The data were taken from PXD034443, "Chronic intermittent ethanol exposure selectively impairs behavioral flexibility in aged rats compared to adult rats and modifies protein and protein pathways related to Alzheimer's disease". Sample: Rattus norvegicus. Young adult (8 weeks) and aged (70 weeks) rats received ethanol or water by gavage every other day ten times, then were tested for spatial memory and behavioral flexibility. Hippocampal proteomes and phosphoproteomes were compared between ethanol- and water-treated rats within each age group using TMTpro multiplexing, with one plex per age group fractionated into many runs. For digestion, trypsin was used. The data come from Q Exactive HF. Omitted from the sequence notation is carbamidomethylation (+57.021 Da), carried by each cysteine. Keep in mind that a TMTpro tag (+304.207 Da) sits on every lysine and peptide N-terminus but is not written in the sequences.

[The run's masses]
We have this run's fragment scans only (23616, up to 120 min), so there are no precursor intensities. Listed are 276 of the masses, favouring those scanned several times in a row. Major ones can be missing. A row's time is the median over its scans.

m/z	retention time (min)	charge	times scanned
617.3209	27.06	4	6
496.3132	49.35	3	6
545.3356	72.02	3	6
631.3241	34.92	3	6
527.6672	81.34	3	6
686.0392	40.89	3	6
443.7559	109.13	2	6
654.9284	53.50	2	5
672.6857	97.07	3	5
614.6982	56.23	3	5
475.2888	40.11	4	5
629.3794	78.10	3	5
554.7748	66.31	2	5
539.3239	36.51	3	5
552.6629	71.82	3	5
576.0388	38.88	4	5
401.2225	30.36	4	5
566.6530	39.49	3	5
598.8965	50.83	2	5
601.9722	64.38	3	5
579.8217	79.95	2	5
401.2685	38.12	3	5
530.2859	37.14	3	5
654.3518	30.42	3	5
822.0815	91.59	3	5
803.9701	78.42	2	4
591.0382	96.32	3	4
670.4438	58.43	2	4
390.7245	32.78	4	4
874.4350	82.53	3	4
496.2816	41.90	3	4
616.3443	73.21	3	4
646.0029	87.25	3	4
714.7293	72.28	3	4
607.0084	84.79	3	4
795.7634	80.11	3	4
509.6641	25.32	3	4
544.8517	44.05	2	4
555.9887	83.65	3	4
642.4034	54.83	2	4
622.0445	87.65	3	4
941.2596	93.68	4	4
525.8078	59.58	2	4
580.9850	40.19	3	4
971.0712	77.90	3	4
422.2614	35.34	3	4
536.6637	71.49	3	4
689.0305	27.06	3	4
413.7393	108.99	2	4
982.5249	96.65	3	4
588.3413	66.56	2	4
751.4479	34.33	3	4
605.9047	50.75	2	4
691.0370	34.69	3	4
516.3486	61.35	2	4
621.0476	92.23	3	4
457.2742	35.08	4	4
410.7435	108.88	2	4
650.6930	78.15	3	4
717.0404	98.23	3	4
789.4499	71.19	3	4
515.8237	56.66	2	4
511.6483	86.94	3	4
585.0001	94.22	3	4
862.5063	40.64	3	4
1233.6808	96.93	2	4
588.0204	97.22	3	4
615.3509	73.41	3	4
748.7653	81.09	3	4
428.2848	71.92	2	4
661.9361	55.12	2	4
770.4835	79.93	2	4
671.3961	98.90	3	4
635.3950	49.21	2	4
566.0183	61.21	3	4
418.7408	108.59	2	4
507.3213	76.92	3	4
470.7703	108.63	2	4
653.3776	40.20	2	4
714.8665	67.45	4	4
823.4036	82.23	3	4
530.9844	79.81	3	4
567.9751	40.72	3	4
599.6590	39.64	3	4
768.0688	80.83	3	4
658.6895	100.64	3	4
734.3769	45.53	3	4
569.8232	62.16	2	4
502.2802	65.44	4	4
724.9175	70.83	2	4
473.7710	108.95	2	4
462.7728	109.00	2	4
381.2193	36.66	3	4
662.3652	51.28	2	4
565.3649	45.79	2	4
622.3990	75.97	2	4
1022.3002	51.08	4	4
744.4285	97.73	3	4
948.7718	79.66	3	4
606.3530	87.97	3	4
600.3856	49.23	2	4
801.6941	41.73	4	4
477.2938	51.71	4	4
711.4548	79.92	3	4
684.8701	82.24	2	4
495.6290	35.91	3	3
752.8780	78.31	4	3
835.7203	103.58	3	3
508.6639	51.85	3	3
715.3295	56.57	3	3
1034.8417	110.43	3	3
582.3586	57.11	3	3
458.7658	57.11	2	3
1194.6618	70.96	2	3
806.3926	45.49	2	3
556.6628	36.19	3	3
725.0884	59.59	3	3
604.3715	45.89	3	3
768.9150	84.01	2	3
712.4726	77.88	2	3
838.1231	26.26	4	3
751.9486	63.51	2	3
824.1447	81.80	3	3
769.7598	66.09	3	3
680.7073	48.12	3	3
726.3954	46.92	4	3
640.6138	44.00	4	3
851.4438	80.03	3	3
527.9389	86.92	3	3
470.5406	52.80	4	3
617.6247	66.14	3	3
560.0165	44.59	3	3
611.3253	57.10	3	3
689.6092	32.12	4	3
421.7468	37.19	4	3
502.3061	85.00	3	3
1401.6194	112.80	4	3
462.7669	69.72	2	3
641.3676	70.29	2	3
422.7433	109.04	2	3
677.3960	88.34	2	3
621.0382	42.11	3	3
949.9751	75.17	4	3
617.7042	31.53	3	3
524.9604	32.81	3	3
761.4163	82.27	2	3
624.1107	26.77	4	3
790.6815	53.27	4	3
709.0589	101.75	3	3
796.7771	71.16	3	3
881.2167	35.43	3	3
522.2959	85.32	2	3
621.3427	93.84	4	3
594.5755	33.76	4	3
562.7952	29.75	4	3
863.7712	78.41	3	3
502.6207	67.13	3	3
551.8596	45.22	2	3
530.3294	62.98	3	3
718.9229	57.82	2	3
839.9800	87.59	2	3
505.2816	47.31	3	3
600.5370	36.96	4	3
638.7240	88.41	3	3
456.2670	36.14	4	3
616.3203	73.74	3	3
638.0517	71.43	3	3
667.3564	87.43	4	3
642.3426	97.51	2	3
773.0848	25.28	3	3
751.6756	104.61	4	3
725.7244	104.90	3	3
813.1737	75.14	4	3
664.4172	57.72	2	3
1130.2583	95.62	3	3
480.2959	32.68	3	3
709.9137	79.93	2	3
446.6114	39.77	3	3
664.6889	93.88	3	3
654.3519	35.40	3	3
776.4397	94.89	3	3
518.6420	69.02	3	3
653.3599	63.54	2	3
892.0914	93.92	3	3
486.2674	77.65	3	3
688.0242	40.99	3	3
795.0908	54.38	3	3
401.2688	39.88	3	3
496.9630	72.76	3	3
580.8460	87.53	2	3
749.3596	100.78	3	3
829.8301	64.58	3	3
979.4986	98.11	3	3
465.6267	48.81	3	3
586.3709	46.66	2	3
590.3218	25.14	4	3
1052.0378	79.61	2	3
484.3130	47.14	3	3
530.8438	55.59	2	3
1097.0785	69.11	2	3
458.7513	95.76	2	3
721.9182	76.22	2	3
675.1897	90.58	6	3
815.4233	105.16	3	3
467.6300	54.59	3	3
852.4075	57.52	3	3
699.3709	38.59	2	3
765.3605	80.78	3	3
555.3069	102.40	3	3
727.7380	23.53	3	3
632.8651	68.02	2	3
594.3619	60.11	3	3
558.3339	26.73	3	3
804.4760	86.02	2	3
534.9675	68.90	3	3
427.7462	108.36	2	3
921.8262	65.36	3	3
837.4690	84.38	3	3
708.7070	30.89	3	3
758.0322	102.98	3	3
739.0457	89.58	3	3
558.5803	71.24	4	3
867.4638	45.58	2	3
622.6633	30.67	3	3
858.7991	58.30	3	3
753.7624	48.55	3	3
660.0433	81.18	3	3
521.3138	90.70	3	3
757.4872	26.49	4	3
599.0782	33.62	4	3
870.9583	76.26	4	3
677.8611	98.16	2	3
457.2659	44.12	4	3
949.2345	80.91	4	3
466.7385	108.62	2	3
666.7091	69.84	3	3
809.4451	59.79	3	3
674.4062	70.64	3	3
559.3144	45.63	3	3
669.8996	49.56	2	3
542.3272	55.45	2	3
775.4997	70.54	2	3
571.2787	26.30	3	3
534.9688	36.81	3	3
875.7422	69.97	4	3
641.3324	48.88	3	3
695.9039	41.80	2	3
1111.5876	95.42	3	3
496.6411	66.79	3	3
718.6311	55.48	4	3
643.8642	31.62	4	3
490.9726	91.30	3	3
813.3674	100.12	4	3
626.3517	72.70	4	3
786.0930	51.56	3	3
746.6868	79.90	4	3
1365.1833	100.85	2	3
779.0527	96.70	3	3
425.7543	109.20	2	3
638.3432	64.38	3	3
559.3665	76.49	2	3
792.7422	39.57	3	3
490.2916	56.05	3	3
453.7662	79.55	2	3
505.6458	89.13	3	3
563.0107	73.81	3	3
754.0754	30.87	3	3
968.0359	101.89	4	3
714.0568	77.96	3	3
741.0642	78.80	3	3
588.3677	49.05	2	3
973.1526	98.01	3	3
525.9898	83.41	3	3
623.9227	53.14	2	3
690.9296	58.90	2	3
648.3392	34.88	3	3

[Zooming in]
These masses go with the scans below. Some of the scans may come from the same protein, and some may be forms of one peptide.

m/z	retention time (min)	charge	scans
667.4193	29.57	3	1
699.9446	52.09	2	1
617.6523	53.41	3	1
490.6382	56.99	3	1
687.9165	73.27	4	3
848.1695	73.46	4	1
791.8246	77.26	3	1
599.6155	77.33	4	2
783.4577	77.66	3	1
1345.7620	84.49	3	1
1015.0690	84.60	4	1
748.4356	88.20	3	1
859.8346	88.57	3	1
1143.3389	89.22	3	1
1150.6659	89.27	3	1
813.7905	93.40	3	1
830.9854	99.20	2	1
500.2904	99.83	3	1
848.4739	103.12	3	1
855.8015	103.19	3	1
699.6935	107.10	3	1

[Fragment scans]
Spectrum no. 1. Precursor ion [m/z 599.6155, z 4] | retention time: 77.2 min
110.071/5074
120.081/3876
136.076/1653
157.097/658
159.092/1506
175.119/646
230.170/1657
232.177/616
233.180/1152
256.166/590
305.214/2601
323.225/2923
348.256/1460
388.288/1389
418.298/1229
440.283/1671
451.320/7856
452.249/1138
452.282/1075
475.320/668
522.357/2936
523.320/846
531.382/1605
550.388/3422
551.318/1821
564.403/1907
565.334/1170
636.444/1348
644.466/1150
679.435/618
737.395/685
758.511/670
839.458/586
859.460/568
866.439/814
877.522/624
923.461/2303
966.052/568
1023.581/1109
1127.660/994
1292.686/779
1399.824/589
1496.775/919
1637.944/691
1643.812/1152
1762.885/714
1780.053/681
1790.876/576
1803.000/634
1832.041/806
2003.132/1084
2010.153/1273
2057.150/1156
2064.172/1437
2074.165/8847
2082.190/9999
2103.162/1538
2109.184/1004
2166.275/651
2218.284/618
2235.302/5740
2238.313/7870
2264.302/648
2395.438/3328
What each peak is: 451.320 y1, 564.403 y2, 1127.660 y7, 452.282 b1, 523.320 b2, 1832.041 b11, 2395.438 precursor, 120.081 Imm-F, 305.214 cleaved tag
Sequences that fit:
1) FAALEKPTTLELK plus a sodium ion in place of a proton (+21.982 Da), site not determined	25%
2) LGMAKNEVHLEIK at M+1	15%
More than one sequence is compatible with the scan.
Source protein: Spectrin beta chain (Sptb, A0A8I6AWM3), if the peptide is right

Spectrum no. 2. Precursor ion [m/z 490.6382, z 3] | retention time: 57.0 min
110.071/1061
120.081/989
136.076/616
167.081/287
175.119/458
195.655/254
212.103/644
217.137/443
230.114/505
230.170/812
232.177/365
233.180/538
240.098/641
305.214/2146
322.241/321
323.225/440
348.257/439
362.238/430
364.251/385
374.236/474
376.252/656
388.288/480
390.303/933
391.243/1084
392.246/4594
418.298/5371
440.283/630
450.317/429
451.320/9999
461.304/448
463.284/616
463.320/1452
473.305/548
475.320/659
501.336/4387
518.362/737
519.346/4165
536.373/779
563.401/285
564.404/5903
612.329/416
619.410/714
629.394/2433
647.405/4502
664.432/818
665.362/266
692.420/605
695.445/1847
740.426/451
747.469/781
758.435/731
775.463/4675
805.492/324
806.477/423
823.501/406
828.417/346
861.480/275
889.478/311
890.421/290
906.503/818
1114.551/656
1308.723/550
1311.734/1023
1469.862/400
What each peak is: 451.320 y1, 564.404 y2, 695.445 y3, 823.501 y4, 418.298 b1, 519.346 b2, 647.405 b3, 775.463 b4, 906.503 b5, 805.492 y4-18, 806.477 y4-17, 501.336 b2-18, 629.394 b3-18, 758.435 b4-17, 889.478 b5-17, 390.303 a1, 619.410 a3, 747.469 a4, 212.103 internal TQ-18, 230.114 internal TQ, 305.214 cleaved tag
Sequences that fit:
1) LTQQMIK	99%
Source protein: Rho-associated protein kinase 2 (Rock2, Q62868)

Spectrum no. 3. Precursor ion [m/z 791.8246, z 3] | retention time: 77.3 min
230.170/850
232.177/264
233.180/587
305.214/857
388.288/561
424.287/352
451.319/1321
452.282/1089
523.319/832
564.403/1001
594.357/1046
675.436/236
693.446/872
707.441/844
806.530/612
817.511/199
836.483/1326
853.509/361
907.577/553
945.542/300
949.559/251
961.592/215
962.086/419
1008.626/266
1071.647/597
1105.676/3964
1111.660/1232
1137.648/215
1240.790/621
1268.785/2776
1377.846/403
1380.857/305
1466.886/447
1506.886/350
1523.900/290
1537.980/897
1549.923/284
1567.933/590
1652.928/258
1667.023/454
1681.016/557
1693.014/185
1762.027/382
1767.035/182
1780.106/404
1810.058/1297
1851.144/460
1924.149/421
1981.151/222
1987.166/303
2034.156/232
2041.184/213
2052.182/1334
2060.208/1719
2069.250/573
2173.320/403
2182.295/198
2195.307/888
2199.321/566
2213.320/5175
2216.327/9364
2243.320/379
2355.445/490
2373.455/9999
What each peak is: 451.319 y1, 564.403 y2, 693.446 y3, 806.530 y4, 907.577 y5, 1008.626 y6, 1105.676 y7, 1537.980 y8, 1667.023 y9, 1780.106 y10, 1851.144 y11, 961.592 y12^2, 452.282 b1, 523.319 b2, 594.357 b3, 707.441 b4, 836.483 b5, 1268.785 b6, 1466.886 b8, 1567.933 b9, 1681.016 b10, 1810.058 b11, 675.436 y3-18, 1549.923 b9-18, 424.287 a1, 1240.790 a6, 2373.455 precursor, 305.214 cleaved tag, 962.086 y12^2+i
Sequences that fit:
1) FAALEKPTTLELK	99%
Source protein: Spectrin beta chain (Sptb, A0A8I6AWM3)

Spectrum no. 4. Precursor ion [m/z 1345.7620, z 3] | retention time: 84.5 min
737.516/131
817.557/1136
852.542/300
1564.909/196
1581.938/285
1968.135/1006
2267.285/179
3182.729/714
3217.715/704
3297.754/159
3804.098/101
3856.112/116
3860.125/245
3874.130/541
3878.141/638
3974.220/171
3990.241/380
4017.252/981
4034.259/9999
What each peak is: 817.557 y4, 1581.938 y11, 1968.135 y14, 2267.285 y17, 737.516 b1, 852.542 b2, 1564.909 y11-17
Sequences that fit:
1) KDGSASGTTLLEALDCILPPTRPTDKPLR	60%
Source protein: Elongation factor 1-alpha 1 (Eef1a1, P62630), if the peptide is right

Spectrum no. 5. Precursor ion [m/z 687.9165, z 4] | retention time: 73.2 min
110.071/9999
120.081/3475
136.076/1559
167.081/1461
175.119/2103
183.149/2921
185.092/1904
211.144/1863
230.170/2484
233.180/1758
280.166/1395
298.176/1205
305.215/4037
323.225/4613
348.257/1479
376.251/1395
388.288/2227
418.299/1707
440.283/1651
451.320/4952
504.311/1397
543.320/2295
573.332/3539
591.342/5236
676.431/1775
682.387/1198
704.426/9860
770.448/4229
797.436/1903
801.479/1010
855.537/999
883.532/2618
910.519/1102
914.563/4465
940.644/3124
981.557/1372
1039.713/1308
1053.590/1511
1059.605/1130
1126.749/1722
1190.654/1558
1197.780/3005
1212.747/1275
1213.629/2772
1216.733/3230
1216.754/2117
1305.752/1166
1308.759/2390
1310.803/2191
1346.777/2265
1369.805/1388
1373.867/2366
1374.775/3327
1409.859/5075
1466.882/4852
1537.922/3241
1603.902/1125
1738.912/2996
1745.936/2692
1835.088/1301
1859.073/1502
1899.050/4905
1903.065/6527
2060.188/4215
What each peak is: 451.320 y1, 940.644 y3, 1039.713 y4, 1126.749 y5, 1197.780 y6, 1409.859 y8, 1466.882 y9, 1537.922 y10, 1835.088 y13, 376.251 b1, 504.311 b2, 591.342 b3, 704.426 b4, 801.479 b5, 914.563 b6, 573.332 b3-18, 348.257 a1, 676.431 a4, 280.166 internal SLP-18, 298.176 internal SLP, 305.215 cleaved tag
Sequences that fit:
1) AQSLPLPSLAGPDASVGKK	99%
Source protein: Spectrin beta chain (Sptb, A0A8I6AWM3)

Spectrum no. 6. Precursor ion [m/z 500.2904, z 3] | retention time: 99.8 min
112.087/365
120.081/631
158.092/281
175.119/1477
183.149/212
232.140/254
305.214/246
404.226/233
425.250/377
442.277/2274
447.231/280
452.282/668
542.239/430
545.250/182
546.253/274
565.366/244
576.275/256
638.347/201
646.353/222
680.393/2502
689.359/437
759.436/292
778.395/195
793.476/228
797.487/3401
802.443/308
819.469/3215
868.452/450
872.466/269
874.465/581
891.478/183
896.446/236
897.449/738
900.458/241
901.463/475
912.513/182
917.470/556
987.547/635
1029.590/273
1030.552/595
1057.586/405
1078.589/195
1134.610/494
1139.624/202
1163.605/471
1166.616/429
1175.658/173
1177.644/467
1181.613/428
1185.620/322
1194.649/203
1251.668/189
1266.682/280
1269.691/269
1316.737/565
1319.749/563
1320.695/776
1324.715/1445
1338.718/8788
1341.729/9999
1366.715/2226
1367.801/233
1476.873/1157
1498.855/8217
What each peak is: 175.119 y1, 232.140 y2, 442.277 y4, 819.469 y7, 452.282 b1, 565.366 b2, 680.393 b3, 793.476 b4, 1057.586 b6, 158.092 y1-17, 425.250 y4-17, 576.275 y5-17, 689.359 y6-17, 802.443 y7-17, 917.470 y8-17, 1030.552 y9-17, 1029.590 a6, 1498.855 precursor, 112.087 Imm-R-17, 120.081 Imm-F, 305.214 cleaved tag
Sequences that fit:
1) FLDLLEPLGR with a sodium ion in place of a proton (+21.982 Da); the site is not settled	90%
Source protein: Spectrin beta chain (Sptb, A0A8I6AWM3)

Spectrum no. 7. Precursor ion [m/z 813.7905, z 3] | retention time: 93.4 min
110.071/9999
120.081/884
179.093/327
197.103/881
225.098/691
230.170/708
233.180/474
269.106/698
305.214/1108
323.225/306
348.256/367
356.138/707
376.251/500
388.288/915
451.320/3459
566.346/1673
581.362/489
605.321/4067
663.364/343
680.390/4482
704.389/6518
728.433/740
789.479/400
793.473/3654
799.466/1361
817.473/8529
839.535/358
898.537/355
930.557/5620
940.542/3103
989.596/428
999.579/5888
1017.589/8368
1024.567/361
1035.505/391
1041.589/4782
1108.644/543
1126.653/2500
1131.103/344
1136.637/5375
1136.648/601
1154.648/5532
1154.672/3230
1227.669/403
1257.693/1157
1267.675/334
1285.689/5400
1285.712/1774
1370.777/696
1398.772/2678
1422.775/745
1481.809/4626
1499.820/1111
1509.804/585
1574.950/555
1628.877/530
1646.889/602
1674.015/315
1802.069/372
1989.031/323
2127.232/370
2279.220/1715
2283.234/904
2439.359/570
What each peak is: 451.320 y1, 566.346 y2, 680.390 y3, 793.473 y4, 940.542 y5, 1041.589 y6, 1154.672 y7, 1285.712 y8, 1422.775 y9, 1509.804 y10, 376.251 b1, 605.321 b3, 704.389 b4, 817.473 b5, 930.557 b6, 1017.589 b7, 1154.648 b8, 1285.689 b9, 1398.772 b10, 1499.820 b11, 1646.889 b12, 1989.031 b15, 663.364 y3-17, 1024.567 y6-17, 799.466 b5-18, 999.579 b7-18, 1136.637 b8-18, 1267.675 b9-18, 1481.809 b11-18, 1628.877 b12-18, 348.256 a1, 789.479 a5, 989.596 a7, 1126.653 a8, 1257.693 a9, 1370.777 a10, 2439.359 precursor, 197.103 internal SH-28, 225.098 internal SH, 269.106 internal HM, 356.138 internal SHM, 110.071 Imm-H, 120.081 Imm-F, 305.214 cleaved tag
Sequences that fit:
1) ANDVLLSHMITFLNDK	99%
Source protein: Phosphoinositide 3-kinase regulatory subunit 4 (Pik3r4, P0C0R5)

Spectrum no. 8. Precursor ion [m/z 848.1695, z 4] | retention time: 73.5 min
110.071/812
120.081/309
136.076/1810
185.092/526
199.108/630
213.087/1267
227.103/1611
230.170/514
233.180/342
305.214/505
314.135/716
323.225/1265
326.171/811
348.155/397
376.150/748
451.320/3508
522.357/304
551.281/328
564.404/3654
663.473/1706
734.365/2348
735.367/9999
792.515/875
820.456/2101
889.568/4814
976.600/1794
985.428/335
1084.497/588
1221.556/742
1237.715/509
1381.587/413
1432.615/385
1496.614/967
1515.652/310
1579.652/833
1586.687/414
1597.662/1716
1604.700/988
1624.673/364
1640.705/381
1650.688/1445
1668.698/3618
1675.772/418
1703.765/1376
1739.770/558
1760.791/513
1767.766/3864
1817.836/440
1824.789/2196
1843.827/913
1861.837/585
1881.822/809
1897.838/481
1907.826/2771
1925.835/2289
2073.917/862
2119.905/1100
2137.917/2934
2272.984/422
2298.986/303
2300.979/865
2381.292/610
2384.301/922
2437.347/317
What each peak is: 451.320 y1, 564.404 y2, 663.473 y3, 792.515 y4, 889.568 y5, 976.600 y6, 551.281 b2, 985.428 b6, 1084.497 b7, 1221.556 b8, 1381.587 b9, 1496.614 b10, 1597.662 b11, 1668.698 b12, 1767.766 b13, 1824.789 b14, 1925.835 b15, 2137.917 b17, 2300.979 b18, 1432.615 b10-64, 1579.652 b11-18, 1604.700 b12-64, 1650.688 b12-18, 1703.765 b13-64, 1760.791 b14-64, 1861.837 b15-64, 1907.826 b15-18, 2073.917 b17-64, 2119.905 b17-18, 1640.705 a12, 1739.770 a13, 1897.838 a15, 2272.984 a18, 185.092 internal SP, 199.108 internal TP, 213.087 internal PD, 227.103 internal PE, 314.135 internal TPD, 326.171 internal PEV, 376.150 internal PDY, 110.071 Imm-H, 136.076 Imm-Y, 305.214 cleaved tag
Sequences that fit:
1) MDETGM[Oxidation]VHCDTAVGTPDYISPEVLK	99%
Source protein: Rho-associated protein kinase 2 (Rock2, Q62868)

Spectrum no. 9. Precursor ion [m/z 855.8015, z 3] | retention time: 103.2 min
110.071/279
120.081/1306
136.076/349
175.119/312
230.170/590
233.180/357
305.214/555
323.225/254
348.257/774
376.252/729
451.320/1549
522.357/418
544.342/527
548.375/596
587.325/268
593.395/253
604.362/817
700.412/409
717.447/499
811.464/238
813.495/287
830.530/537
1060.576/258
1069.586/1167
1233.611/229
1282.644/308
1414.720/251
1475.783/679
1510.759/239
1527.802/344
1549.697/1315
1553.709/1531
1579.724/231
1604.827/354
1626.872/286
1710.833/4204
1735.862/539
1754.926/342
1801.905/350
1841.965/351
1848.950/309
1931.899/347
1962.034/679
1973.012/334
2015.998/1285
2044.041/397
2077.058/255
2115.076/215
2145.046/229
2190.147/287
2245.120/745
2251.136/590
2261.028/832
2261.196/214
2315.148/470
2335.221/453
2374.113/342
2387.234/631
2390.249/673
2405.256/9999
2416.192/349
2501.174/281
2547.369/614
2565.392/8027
What each peak is: 451.320 y1, 522.357 y2, 593.395 y3, 811.464 y5, 1604.827 y12, 1735.862 y13, 1848.950 y14, 1962.034 y15, 2077.058 y16, 2190.147 y17, 376.252 b1, 604.362 b3, 717.447 b4, 830.530 b5, 1414.720 b10, 1527.802 b11, 1626.872 b12, 1754.926 b13, 1841.965 b14, 1973.012 b15, 2044.041 b16, 2115.076 b17, 348.257 a1, 2565.392 precursor, 305.214 cleaved tag
Sequences that fit:
1) ALDLLMESNTIVQSMAAK, carrying a sodium ion in place of a proton (+21.982 Da) at an undetermined site	90%
Source protein: Glycine C-acetyltransferase (Gcat, A0A0G2K2Q2)

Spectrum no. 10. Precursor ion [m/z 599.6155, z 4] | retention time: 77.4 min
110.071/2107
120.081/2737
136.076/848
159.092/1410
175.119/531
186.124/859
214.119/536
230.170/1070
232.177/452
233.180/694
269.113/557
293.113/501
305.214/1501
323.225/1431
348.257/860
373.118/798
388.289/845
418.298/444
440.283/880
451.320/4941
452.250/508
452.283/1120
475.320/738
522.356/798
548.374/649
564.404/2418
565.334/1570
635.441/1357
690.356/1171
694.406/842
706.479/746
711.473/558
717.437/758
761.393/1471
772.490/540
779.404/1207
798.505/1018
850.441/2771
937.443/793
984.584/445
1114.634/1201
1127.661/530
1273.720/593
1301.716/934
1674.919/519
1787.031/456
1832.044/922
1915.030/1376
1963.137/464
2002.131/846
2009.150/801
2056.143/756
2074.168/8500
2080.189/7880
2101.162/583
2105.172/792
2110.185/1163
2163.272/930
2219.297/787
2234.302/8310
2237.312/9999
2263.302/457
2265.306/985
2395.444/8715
What each peak is: 451.320 y1, 564.404 y2, 418.298 b1, 475.320 b2, 717.437 b8-18^2, 110.071 Imm-H, 305.214 cleaved tag
Sequences that fit:
1) LGMAKNEVHLEIK at M+1	40%
2) FAALEKPTTLELK with a sodium ion in place of a proton (+21.982 Da) (unlocalised)	5%
More than one sequence is compatible with the scan.

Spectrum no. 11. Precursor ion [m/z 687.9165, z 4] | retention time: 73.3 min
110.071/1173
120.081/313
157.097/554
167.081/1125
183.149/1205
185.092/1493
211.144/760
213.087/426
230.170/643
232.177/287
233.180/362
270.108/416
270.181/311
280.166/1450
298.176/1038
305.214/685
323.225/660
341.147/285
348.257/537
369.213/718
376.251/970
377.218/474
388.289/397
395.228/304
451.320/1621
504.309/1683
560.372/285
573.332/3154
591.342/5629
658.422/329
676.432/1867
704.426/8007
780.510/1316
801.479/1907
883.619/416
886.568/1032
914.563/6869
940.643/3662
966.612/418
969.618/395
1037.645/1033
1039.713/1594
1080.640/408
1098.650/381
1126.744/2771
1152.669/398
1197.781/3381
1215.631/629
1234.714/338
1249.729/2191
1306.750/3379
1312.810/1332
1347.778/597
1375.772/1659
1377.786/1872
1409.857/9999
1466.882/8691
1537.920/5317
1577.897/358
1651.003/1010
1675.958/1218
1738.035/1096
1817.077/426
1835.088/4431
The same precursor as scan 5 and at about the same time. Shared peaks include scan 5's y3, y4, y5, y6, y8, y9, y10 and y13.
What each peak is: 451.320 y1, 883.619 y2, 940.643 y3, 1039.713 y4, 1126.744 y5, 1197.781 y6, 1312.810 y7, 1409.857 y8, 1466.882 y9, 1537.920 y10, 1651.003 y11, 1738.035 y12, 1835.088 y13, 376.251 b1, 504.309 b2, 591.342 b3, 704.426 b4, 801.479 b5, 914.563 b6, 1098.650 b8, 1817.077 y13-18, 573.332 b3-18, 1080.640 b8-18, 348.257 a1, 676.432 a4, 886.568 a6, 157.097 internal VG, 167.081 internal PS-18, 183.149 internal LP-28, 185.092 internal PS, 211.144 internal LP, 213.087 internal PD, 270.108 internal GPD, 280.166 internal SLP-18, 298.176 internal SLP, 341.147 internal AGPD, 369.213 internal PSLA, 395.228 internal PLPS, 305.214 cleaved tag
Sequences that fit:
1) AQSLPLPSLAGPDASVGKK	99%
Source protein: Spectrin beta chain (Sptb, A0A8I6AWM3)

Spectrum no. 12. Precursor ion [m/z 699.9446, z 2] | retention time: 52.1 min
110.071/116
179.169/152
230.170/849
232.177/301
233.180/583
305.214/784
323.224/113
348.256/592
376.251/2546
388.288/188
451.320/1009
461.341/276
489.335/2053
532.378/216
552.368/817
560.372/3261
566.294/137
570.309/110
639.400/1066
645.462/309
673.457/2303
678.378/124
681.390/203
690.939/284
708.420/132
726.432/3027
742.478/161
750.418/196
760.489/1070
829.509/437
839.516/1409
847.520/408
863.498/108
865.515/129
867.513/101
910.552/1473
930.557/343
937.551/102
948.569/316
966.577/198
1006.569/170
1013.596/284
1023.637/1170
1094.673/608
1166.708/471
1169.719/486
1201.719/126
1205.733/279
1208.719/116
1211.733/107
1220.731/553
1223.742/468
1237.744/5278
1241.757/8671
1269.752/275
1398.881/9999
What each peak is: 451.320 y1, 552.368 y2, 639.400 y3, 726.432 y4, 839.516 y5, 910.552 y6, 1023.637 y7, 376.251 b1, 489.335 b2, 560.372 b3, 673.457 b4, 760.489 b5, 847.520 b6, 948.569 b7, 708.420 y4-18, 742.478 b5-18, 829.509 b6-18, 930.557 b7-18, 348.256 a1, 461.341 a2, 532.378 a3, 645.462 a4, 690.939 precursor-18^2, 1398.881 precursor, 305.214 cleaved tag
Sequences that fit:
1) ALAISSTK	99%
Source protein: 3-oxoacyl-[acyl-carrier-protein] synthase, mitochondrial (Oxsm, G3V6R7)

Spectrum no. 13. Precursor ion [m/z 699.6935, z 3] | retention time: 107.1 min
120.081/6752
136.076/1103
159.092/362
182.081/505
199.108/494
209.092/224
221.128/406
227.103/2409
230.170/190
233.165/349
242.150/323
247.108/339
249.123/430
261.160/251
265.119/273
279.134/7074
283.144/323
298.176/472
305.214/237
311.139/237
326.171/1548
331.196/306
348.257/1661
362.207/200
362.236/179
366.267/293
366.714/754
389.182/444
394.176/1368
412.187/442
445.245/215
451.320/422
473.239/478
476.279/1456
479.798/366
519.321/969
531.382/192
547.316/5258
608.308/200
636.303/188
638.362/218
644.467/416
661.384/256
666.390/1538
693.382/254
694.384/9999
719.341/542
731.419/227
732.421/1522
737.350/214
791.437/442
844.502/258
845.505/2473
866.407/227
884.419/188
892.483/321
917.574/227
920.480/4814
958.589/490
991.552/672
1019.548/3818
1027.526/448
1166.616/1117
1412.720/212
What each peak is: 182.081 y1, 279.134 y2, 362.236 b1, 476.279 b2, 547.316 b3, 694.384 b4, 791.437 b5, 920.480 b6, 1019.548 b7, 1166.616 b8, 389.182 y3-18, 1412.720 b10-18, 519.321 a3, 666.390 a4, 892.483 a6, 991.552 a7, 199.108 internal PE-28, 209.092 internal PE-18, 221.128 internal TF-28, 227.103 internal PE, 233.165 internal FL-28, 242.150 internal LQ, 247.108 internal YT-18, 249.123 internal TF, 261.160 internal FL, 265.119 internal YT, 283.144 internal FY-28, 311.139 internal FY, 326.171 internal PEV, 362.207 internal TFL, 394.176 internal FYT-18, 412.187 internal FYT, 473.239 internal FPEV, 636.303 internal PEVFY, 737.350 internal PEVFYT, 120.081 Imm-F, 136.076 Imm-Y, 305.214 cleaved tag
Sequences that fit:
1) GNAFPEVFYTFLQPY	99%
Source protein: Phosphoinositide 3-kinase regulatory subunit 4 (Pik3r4, P0C0R5)

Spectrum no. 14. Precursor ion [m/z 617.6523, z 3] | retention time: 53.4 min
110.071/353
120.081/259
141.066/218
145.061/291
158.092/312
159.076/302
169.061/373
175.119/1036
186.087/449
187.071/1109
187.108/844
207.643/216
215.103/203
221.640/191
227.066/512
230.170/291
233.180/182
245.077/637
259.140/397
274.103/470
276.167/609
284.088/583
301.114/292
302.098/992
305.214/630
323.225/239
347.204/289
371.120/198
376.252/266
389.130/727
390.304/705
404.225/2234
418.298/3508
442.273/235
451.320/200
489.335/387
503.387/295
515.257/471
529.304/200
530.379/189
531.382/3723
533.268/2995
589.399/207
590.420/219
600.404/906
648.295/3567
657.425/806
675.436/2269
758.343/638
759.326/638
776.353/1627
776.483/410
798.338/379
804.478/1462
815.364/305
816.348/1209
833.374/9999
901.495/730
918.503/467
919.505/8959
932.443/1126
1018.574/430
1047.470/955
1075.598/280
What each peak is: 175.119 y1, 276.167 y2, 347.204 y3, 404.225 y4, 533.268 y5, 648.295 y6, 776.353 y7, 833.374 y8, 932.443 y9, 1047.470 y10, 418.298 b1, 531.382 b2, 675.436 b4, 804.478 b5, 919.505 b6, 1018.574 b7, 1075.598 b8, 158.092 y1-17, 259.140 y2-17, 515.257 y5-18, 758.343 y7-18, 759.326 y7-17, 815.364 y8-18, 816.348 y8-17, 600.404 b3-18, 657.425 b4-18, 901.495 b6-18, 390.304 a1, 503.387 a2, 590.420 a3, 776.483 a5, 145.061 internal SG, 159.076 internal GE-28, 169.061 internal GE-18, 186.087 internal GQ, 187.071 internal GE, 187.108 internal DV-28, 215.103 internal DV, 227.066 internal ED-18, 245.077 internal ED, 274.103 internal SGE, 284.088 internal GED-18, 301.114 internal GQD, 302.098 internal GED, 389.130 internal SGED, 305.214 cleaved tag
Sequences that fit:
1) LLSGEDVGQDEGATR	99%
Source protein: Spectrin beta chain (Sptb, A0A8I6AWM3)

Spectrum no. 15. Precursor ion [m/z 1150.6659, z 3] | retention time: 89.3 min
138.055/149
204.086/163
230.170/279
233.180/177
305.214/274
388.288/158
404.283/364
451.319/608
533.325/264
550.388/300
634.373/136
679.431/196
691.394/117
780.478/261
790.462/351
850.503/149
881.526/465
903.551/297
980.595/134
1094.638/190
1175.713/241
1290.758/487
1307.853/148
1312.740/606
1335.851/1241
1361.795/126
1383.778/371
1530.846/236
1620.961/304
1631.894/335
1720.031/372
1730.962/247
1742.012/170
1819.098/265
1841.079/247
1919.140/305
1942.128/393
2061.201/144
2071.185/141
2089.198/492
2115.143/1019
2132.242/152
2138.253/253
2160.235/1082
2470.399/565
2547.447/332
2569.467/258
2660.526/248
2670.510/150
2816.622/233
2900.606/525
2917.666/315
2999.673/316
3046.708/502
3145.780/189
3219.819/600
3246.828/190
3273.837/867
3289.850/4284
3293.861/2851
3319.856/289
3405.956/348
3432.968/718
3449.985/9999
What each peak is: none made
Sequences that fit: unknown

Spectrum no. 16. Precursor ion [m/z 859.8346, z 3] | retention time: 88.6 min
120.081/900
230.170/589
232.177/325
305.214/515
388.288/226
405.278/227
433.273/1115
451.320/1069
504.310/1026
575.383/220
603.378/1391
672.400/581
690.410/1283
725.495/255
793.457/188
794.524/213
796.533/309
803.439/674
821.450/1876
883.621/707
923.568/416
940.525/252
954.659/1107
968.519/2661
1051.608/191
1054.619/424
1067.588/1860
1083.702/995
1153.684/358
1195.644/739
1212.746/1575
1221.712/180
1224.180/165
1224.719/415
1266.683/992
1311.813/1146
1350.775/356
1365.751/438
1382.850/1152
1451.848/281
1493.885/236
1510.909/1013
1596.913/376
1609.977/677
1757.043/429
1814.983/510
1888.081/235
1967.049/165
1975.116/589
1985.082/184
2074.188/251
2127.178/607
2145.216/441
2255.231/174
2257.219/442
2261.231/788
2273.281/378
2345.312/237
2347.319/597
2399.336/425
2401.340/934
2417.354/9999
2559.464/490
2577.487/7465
What each peak is: 451.320 y1, 883.621 y2, 954.659 y3, 1083.702 y4, 1212.746 y5, 1311.813 y6, 1382.850 y7, 1510.909 y8, 1609.977 y9, 1757.043 y10, 1888.081 y11, 1975.116 y12, 2074.188 y13, 2145.216 y14, 433.273 b1, 504.310 b2, 603.378 b3, 690.410 b4, 821.450 b5, 968.519 b6, 1067.588 b7, 1195.644 b8, 1266.683 b9, 1365.751 b10, 2127.178 b14, 1493.885 y8-17, 672.400 b4-18, 803.439 b5-18, 405.278 a1, 575.383 a3, 793.457 a5, 940.525 a6, 2577.487 precursor, 120.081 Imm-F, 305.214 cleaved tag
Sequences that fit:
1) QAVSMFVQAVEEAKK	99%
Source protein: Alpha-aminoadipic semialdehyde dehydrogenase (Aldh7a1, Q64057)

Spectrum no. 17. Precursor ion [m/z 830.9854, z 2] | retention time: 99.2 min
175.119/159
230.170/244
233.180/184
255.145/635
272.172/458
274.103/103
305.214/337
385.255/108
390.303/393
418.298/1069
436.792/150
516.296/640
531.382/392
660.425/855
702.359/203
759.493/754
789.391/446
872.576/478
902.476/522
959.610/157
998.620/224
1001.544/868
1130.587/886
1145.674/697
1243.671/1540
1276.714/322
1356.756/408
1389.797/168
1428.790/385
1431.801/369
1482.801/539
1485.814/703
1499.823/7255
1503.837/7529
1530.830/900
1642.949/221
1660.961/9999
What each peak is: 175.119 y1, 272.172 y2, 385.255 y3, 516.296 y4, 702.359 y6, 789.391 y7, 902.476 y8, 1001.544 y9, 1130.587 y10, 1243.671 y11, 418.298 b1, 531.382 b2, 660.425 b3, 759.493 b4, 872.576 b5, 959.610 b6, 1145.674 b8, 1276.714 b9, 1389.797 b10, 255.145 y2-17, 998.620 b7-18, 390.303 a1, 1660.961 precursor, 274.103 internal SGE, 305.214 cleaved tag
Sequences that fit:
1) LLEVLSGEMLPR	99%
Source protein: Spectrin beta chain (Sptb, A0A8I6AWM3)

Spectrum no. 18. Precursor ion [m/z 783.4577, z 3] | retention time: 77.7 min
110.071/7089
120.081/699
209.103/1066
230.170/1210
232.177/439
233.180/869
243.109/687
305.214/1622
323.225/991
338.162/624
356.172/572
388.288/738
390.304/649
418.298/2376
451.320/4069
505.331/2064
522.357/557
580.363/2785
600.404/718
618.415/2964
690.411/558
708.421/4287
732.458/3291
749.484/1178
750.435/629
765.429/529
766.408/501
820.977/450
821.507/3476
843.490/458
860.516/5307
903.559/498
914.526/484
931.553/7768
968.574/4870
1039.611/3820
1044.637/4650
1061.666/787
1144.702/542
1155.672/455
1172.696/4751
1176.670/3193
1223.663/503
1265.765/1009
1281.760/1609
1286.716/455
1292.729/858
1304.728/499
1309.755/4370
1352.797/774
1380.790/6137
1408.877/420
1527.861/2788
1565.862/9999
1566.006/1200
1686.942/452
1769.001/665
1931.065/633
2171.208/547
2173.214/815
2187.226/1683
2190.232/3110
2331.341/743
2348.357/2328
What each peak is: 451.320 y1, 580.363 y2, 708.421 y3, 821.507 y4, 968.574 y5, 1039.611 y6, 1176.670 y7, 1304.728 y8, 1931.065 y14, 418.298 b1, 505.331 b2, 618.415 b3, 732.458 b4, 860.516 b5, 931.553 b6, 1044.637 b7, 1172.696 b8, 1309.755 b9, 1380.790 b10, 1527.861 b11, 820.977 b12^2, 1769.001 b13, 690.411 y3-18, 1286.716 y8-18, 600.404 b3-18, 843.490 b5-17, 914.526 b6-17, 1155.672 b8-17, 1292.729 b9-17, 390.304 a1, 903.559 a6, 1144.702 a8, 1281.760 a9, 1352.797 a10, 2348.357 precursor, 209.103 internal HA, 243.109 internal NQ, 356.172 internal HAF, 110.071 Imm-H, 120.081 Imm-F, 305.214 cleaved tag
Sequences that fit:
1) ISINQALQHAFIQEK	99%
Source protein: Serine/threonine-protein kinase PRP4 homolog (Prp4k, Q5RKH1)

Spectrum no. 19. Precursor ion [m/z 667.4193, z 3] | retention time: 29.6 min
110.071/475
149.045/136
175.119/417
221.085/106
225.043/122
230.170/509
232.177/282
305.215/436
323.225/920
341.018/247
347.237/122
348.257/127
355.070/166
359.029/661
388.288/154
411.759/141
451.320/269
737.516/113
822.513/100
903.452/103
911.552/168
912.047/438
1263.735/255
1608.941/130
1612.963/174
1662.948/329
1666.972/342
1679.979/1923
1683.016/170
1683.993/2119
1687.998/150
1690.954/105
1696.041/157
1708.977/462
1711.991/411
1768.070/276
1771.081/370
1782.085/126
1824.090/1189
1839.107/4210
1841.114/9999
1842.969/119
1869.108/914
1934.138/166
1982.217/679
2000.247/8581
What each peak is: 175.119 y1, 822.513 y4, 411.759 y4^2, 1263.735 y8, 737.516 b1, 2000.247 precursor, 305.215 cleaved tag
Sequences that fit:
1) KAQLEQSKR	90%
Source protein: Spectrin beta chain (Sptb, A0A8I6AWM3)

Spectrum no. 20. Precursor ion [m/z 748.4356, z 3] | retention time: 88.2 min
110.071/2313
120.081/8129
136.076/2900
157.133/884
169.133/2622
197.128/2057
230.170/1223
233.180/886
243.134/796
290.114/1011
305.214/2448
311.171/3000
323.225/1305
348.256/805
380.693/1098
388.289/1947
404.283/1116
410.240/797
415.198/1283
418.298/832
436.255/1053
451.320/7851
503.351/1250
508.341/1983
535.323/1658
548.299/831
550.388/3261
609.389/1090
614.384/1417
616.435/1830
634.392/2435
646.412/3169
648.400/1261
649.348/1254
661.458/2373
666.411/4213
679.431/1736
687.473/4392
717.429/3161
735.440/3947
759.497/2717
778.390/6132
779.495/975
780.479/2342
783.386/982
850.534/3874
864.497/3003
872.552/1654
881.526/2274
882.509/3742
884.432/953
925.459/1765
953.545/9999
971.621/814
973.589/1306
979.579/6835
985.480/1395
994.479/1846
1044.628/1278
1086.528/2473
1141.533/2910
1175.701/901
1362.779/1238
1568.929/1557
What each peak is: 451.320 y1, 550.388 y2, 679.431 y3, 780.479 y4, 881.526 y5, 436.255 b1, 535.323 b2, 634.392 b3, 735.440 b4, 882.509 b5, 953.545 b6, 1362.779 b10, 1175.701 y8-18, 717.429 b4-18, 864.497 b5-18, 311.171 internal PVN, 410.240 internal PVNV, 120.081 Imm-F, 305.214 cleaved tag
Sequences that fit:
1) MVVTFAPVNVTTEVK	99%
Source protein: Elongation factor 1-alpha 1 (Eef1a1, P62630)

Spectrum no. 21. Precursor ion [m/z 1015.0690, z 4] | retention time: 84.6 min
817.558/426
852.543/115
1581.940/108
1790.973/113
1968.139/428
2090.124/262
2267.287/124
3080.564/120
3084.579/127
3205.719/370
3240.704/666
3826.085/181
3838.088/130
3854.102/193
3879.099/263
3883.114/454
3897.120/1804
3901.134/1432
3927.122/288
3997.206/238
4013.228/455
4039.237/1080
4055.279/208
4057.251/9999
What each peak is: none made
Sequences that fit: no confident match

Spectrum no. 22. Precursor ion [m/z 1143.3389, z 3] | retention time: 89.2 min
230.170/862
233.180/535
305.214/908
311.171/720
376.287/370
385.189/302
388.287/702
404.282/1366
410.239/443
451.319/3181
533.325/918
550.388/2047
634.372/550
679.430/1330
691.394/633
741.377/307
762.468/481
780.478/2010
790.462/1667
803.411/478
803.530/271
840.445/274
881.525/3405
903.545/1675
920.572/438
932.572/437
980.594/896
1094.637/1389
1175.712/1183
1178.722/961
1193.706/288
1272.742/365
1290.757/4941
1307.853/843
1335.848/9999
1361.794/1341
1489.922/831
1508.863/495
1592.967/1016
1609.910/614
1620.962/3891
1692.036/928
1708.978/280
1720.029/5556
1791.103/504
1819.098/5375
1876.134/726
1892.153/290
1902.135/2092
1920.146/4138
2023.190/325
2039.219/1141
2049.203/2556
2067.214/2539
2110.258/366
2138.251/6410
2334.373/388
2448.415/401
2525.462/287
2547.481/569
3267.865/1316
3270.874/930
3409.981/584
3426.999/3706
Relative to scan 20, the neutral mass is about 1184.71 Da heavier. The peaks in common include scan 20's y1, y2, y3, y4 and y5. Shifted by that mass: that scan's b1 to 1620.962 (b10 here), b2 to 1720.029 (b11 here), b3 to 1819.098 (b12 here), b4 to 1920.146 (b13 here), b5 to 2067.214 (b14 here).
What each peak is: 451.319 y1, 550.388 y2, 679.430 y3, 780.478 y4, 881.525 y5, 980.594 y6, 1094.637 y7, 1193.706 y8, 1290.757 y9, 1361.794 y10, 1508.863 y11, 1609.910 y12, 1708.978 y13, 2525.462 y18, 404.282 b1, 533.325 b2, 634.372 b3, 691.394 b4, 790.462 b5, 903.545 b6, 1335.848 b7, 1489.922 b9, 1620.962 b10, 1720.029 b11, 1819.098 b12, 1920.146 b13, 2067.214 b14, 2138.251 b15, 2334.373 b17, 2448.415 b18, 2547.481 b19, 762.468 y4-18, 1272.742 y9-18, 1902.135 b13-18, 2049.203 b14-18, 376.287 a1, 1307.853 a7, 1592.967 a10, 1692.036 a11, 1791.103 a12, 1892.153 a13, 2039.219 a14, 2110.258 a15, 311.171 internal PVN, 385.189 internal PGMV, 410.239 internal PVNV, 305.214 cleaved tag
Sequences that fit:
1) VETGVLKPGMVVTFAPVNVTTEVK	99%
Source protein: Elongation factor 1-alpha 1 (Eef1a1, P62630)

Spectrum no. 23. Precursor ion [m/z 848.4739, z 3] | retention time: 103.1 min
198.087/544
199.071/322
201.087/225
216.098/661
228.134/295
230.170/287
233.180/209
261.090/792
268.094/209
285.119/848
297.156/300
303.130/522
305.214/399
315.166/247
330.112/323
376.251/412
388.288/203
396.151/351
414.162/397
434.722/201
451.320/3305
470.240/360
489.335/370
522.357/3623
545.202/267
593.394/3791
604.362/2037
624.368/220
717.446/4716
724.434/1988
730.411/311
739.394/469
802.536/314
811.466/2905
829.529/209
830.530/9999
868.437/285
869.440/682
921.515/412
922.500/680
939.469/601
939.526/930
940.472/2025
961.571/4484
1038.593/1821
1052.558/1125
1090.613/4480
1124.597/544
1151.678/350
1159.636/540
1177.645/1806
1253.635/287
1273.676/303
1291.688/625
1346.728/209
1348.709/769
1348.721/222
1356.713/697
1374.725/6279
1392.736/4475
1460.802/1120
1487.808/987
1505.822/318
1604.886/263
Against scan 9, this peptide measures about 21.98 Da lighter. Recurring here: scan 9's b1, b3, b4, b5, y1, y2, y3 and y5. Shifted by that mass: that scan's b10 to 1392.736, b11 to 1505.822, b12 to 1604.886.
What each peak is: 451.320 y1, 522.357 y2, 593.394 y3, 724.434 y4, 811.466 y5, 939.526 y6, 1038.593 y7, 1151.678 y8, 376.251 b1, 489.335 b2, 604.362 b3, 717.446 b4, 830.530 b5, 961.571 b6, 1090.613 b7, 1177.645 b8, 1291.688 b9, 1392.736 b10, 1505.822 b11, 1604.886 b12, 921.515 y6-18, 922.500 y6-17, 1159.636 b8-18, 1273.676 b9-18, 1374.725 b10-18, 1487.808 b11-18, 802.536 a5, 198.087 internal NT-18, 216.098 internal NT, 228.134 internal VQ, 261.090 internal ME, 285.119 internal SNT-18, 297.156 internal VQS-18, 303.130 internal SNT, 315.166 internal VQS, 305.214 cleaved tag
Sequences that fit:
1) ALDLLMESNTIVQSMAAK	99%
Source protein: Glycine C-acetyltransferase (Gcat, A0A0G2K2Q2)

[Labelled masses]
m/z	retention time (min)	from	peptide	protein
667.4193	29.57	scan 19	KAQLEQSKR	Sptb
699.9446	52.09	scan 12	ALAISSTK	Oxsm
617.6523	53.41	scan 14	LLSGEDVGQDEGATR	Sptb
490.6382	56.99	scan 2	LTQQMIK	Rock2
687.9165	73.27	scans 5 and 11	AQSLPLPSLAGPDASVGKK	Sptb
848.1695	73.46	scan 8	MDETGM[Oxidation]VHCDTAVGTPDYISPEVLK	Rock2
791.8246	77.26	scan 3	FAALEKPTTLELK	Sptb
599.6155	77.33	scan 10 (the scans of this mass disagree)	LGMAKNEVHLEIK at M+1 (only a guess)	-
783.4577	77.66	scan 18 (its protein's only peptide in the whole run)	ISINQALQHAFIQEK	Prp4k (rests on one peptide)
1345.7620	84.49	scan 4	KDGSASGTTLLEALDCILPPTRPTDKPLR (uncertain)	Eef1a1, if the peptide is right
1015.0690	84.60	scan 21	unknown	-
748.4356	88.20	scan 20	MVVTFAPVNVTTEVK	Eef1a1
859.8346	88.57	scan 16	QAVSMFVQAVEEAKK	Aldh7a1
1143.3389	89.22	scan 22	VETGVLKPGMVVTFAPVNVTTEVK	Eef1a1
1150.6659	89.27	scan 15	unknown	-
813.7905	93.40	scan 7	ANDVLLSHMITFLNDK	Pik3r4
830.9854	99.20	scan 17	LLEVLSGEMLPR	Sptb
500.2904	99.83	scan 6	FLDLLEPLGR with a sodium ion in place of a proton (+21.982 Da) (unlocalised)	Sptb
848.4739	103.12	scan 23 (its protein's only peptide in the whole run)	ALDLLMESNTIVQSMAAK	Gcat (rests on one peptide)
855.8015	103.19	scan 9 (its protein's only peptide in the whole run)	ALDLLMESNTIVQSMAAK with a sodium ion in place of a proton (+21.982 Da); the site is not settled	Gcat (rests on one peptide)
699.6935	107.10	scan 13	GNAFPEVFYTFLQPY	Pik3r4

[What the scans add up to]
- Scans 2 and 8: 2 peptides of Rho-associated protein kinase 2 (Rock2, Q62868). These scans cover residues 239-263 and 1077-1083 of its 1388 residues.
- Scans 3, 5, 6, 11, 14, 17 and 19: 6 peptides of Spectrin beta chain (Sptb, A0A8I6AWM3). These scans cover residues 91-102, 630-638, 765-779, 1460-1469, 2065-2077 and 2298-2316 of its 2329 residues. Scan 1 may belong here too.
- Scans 7 and 13: 2 peptides of Phosphoinositide 3-kinase regulatory subunit 4 (Pik3r4, P0C0R5). These scans cover residues 313-327 and 573-588 of its 1358 residues.
- Scans 20 and 22: 2 peptides of Elongation factor 1-alpha 1 (Eef1a1, P62630). These scans cover residues 267-290 of its 462 residues. Scan 4 may belong here too.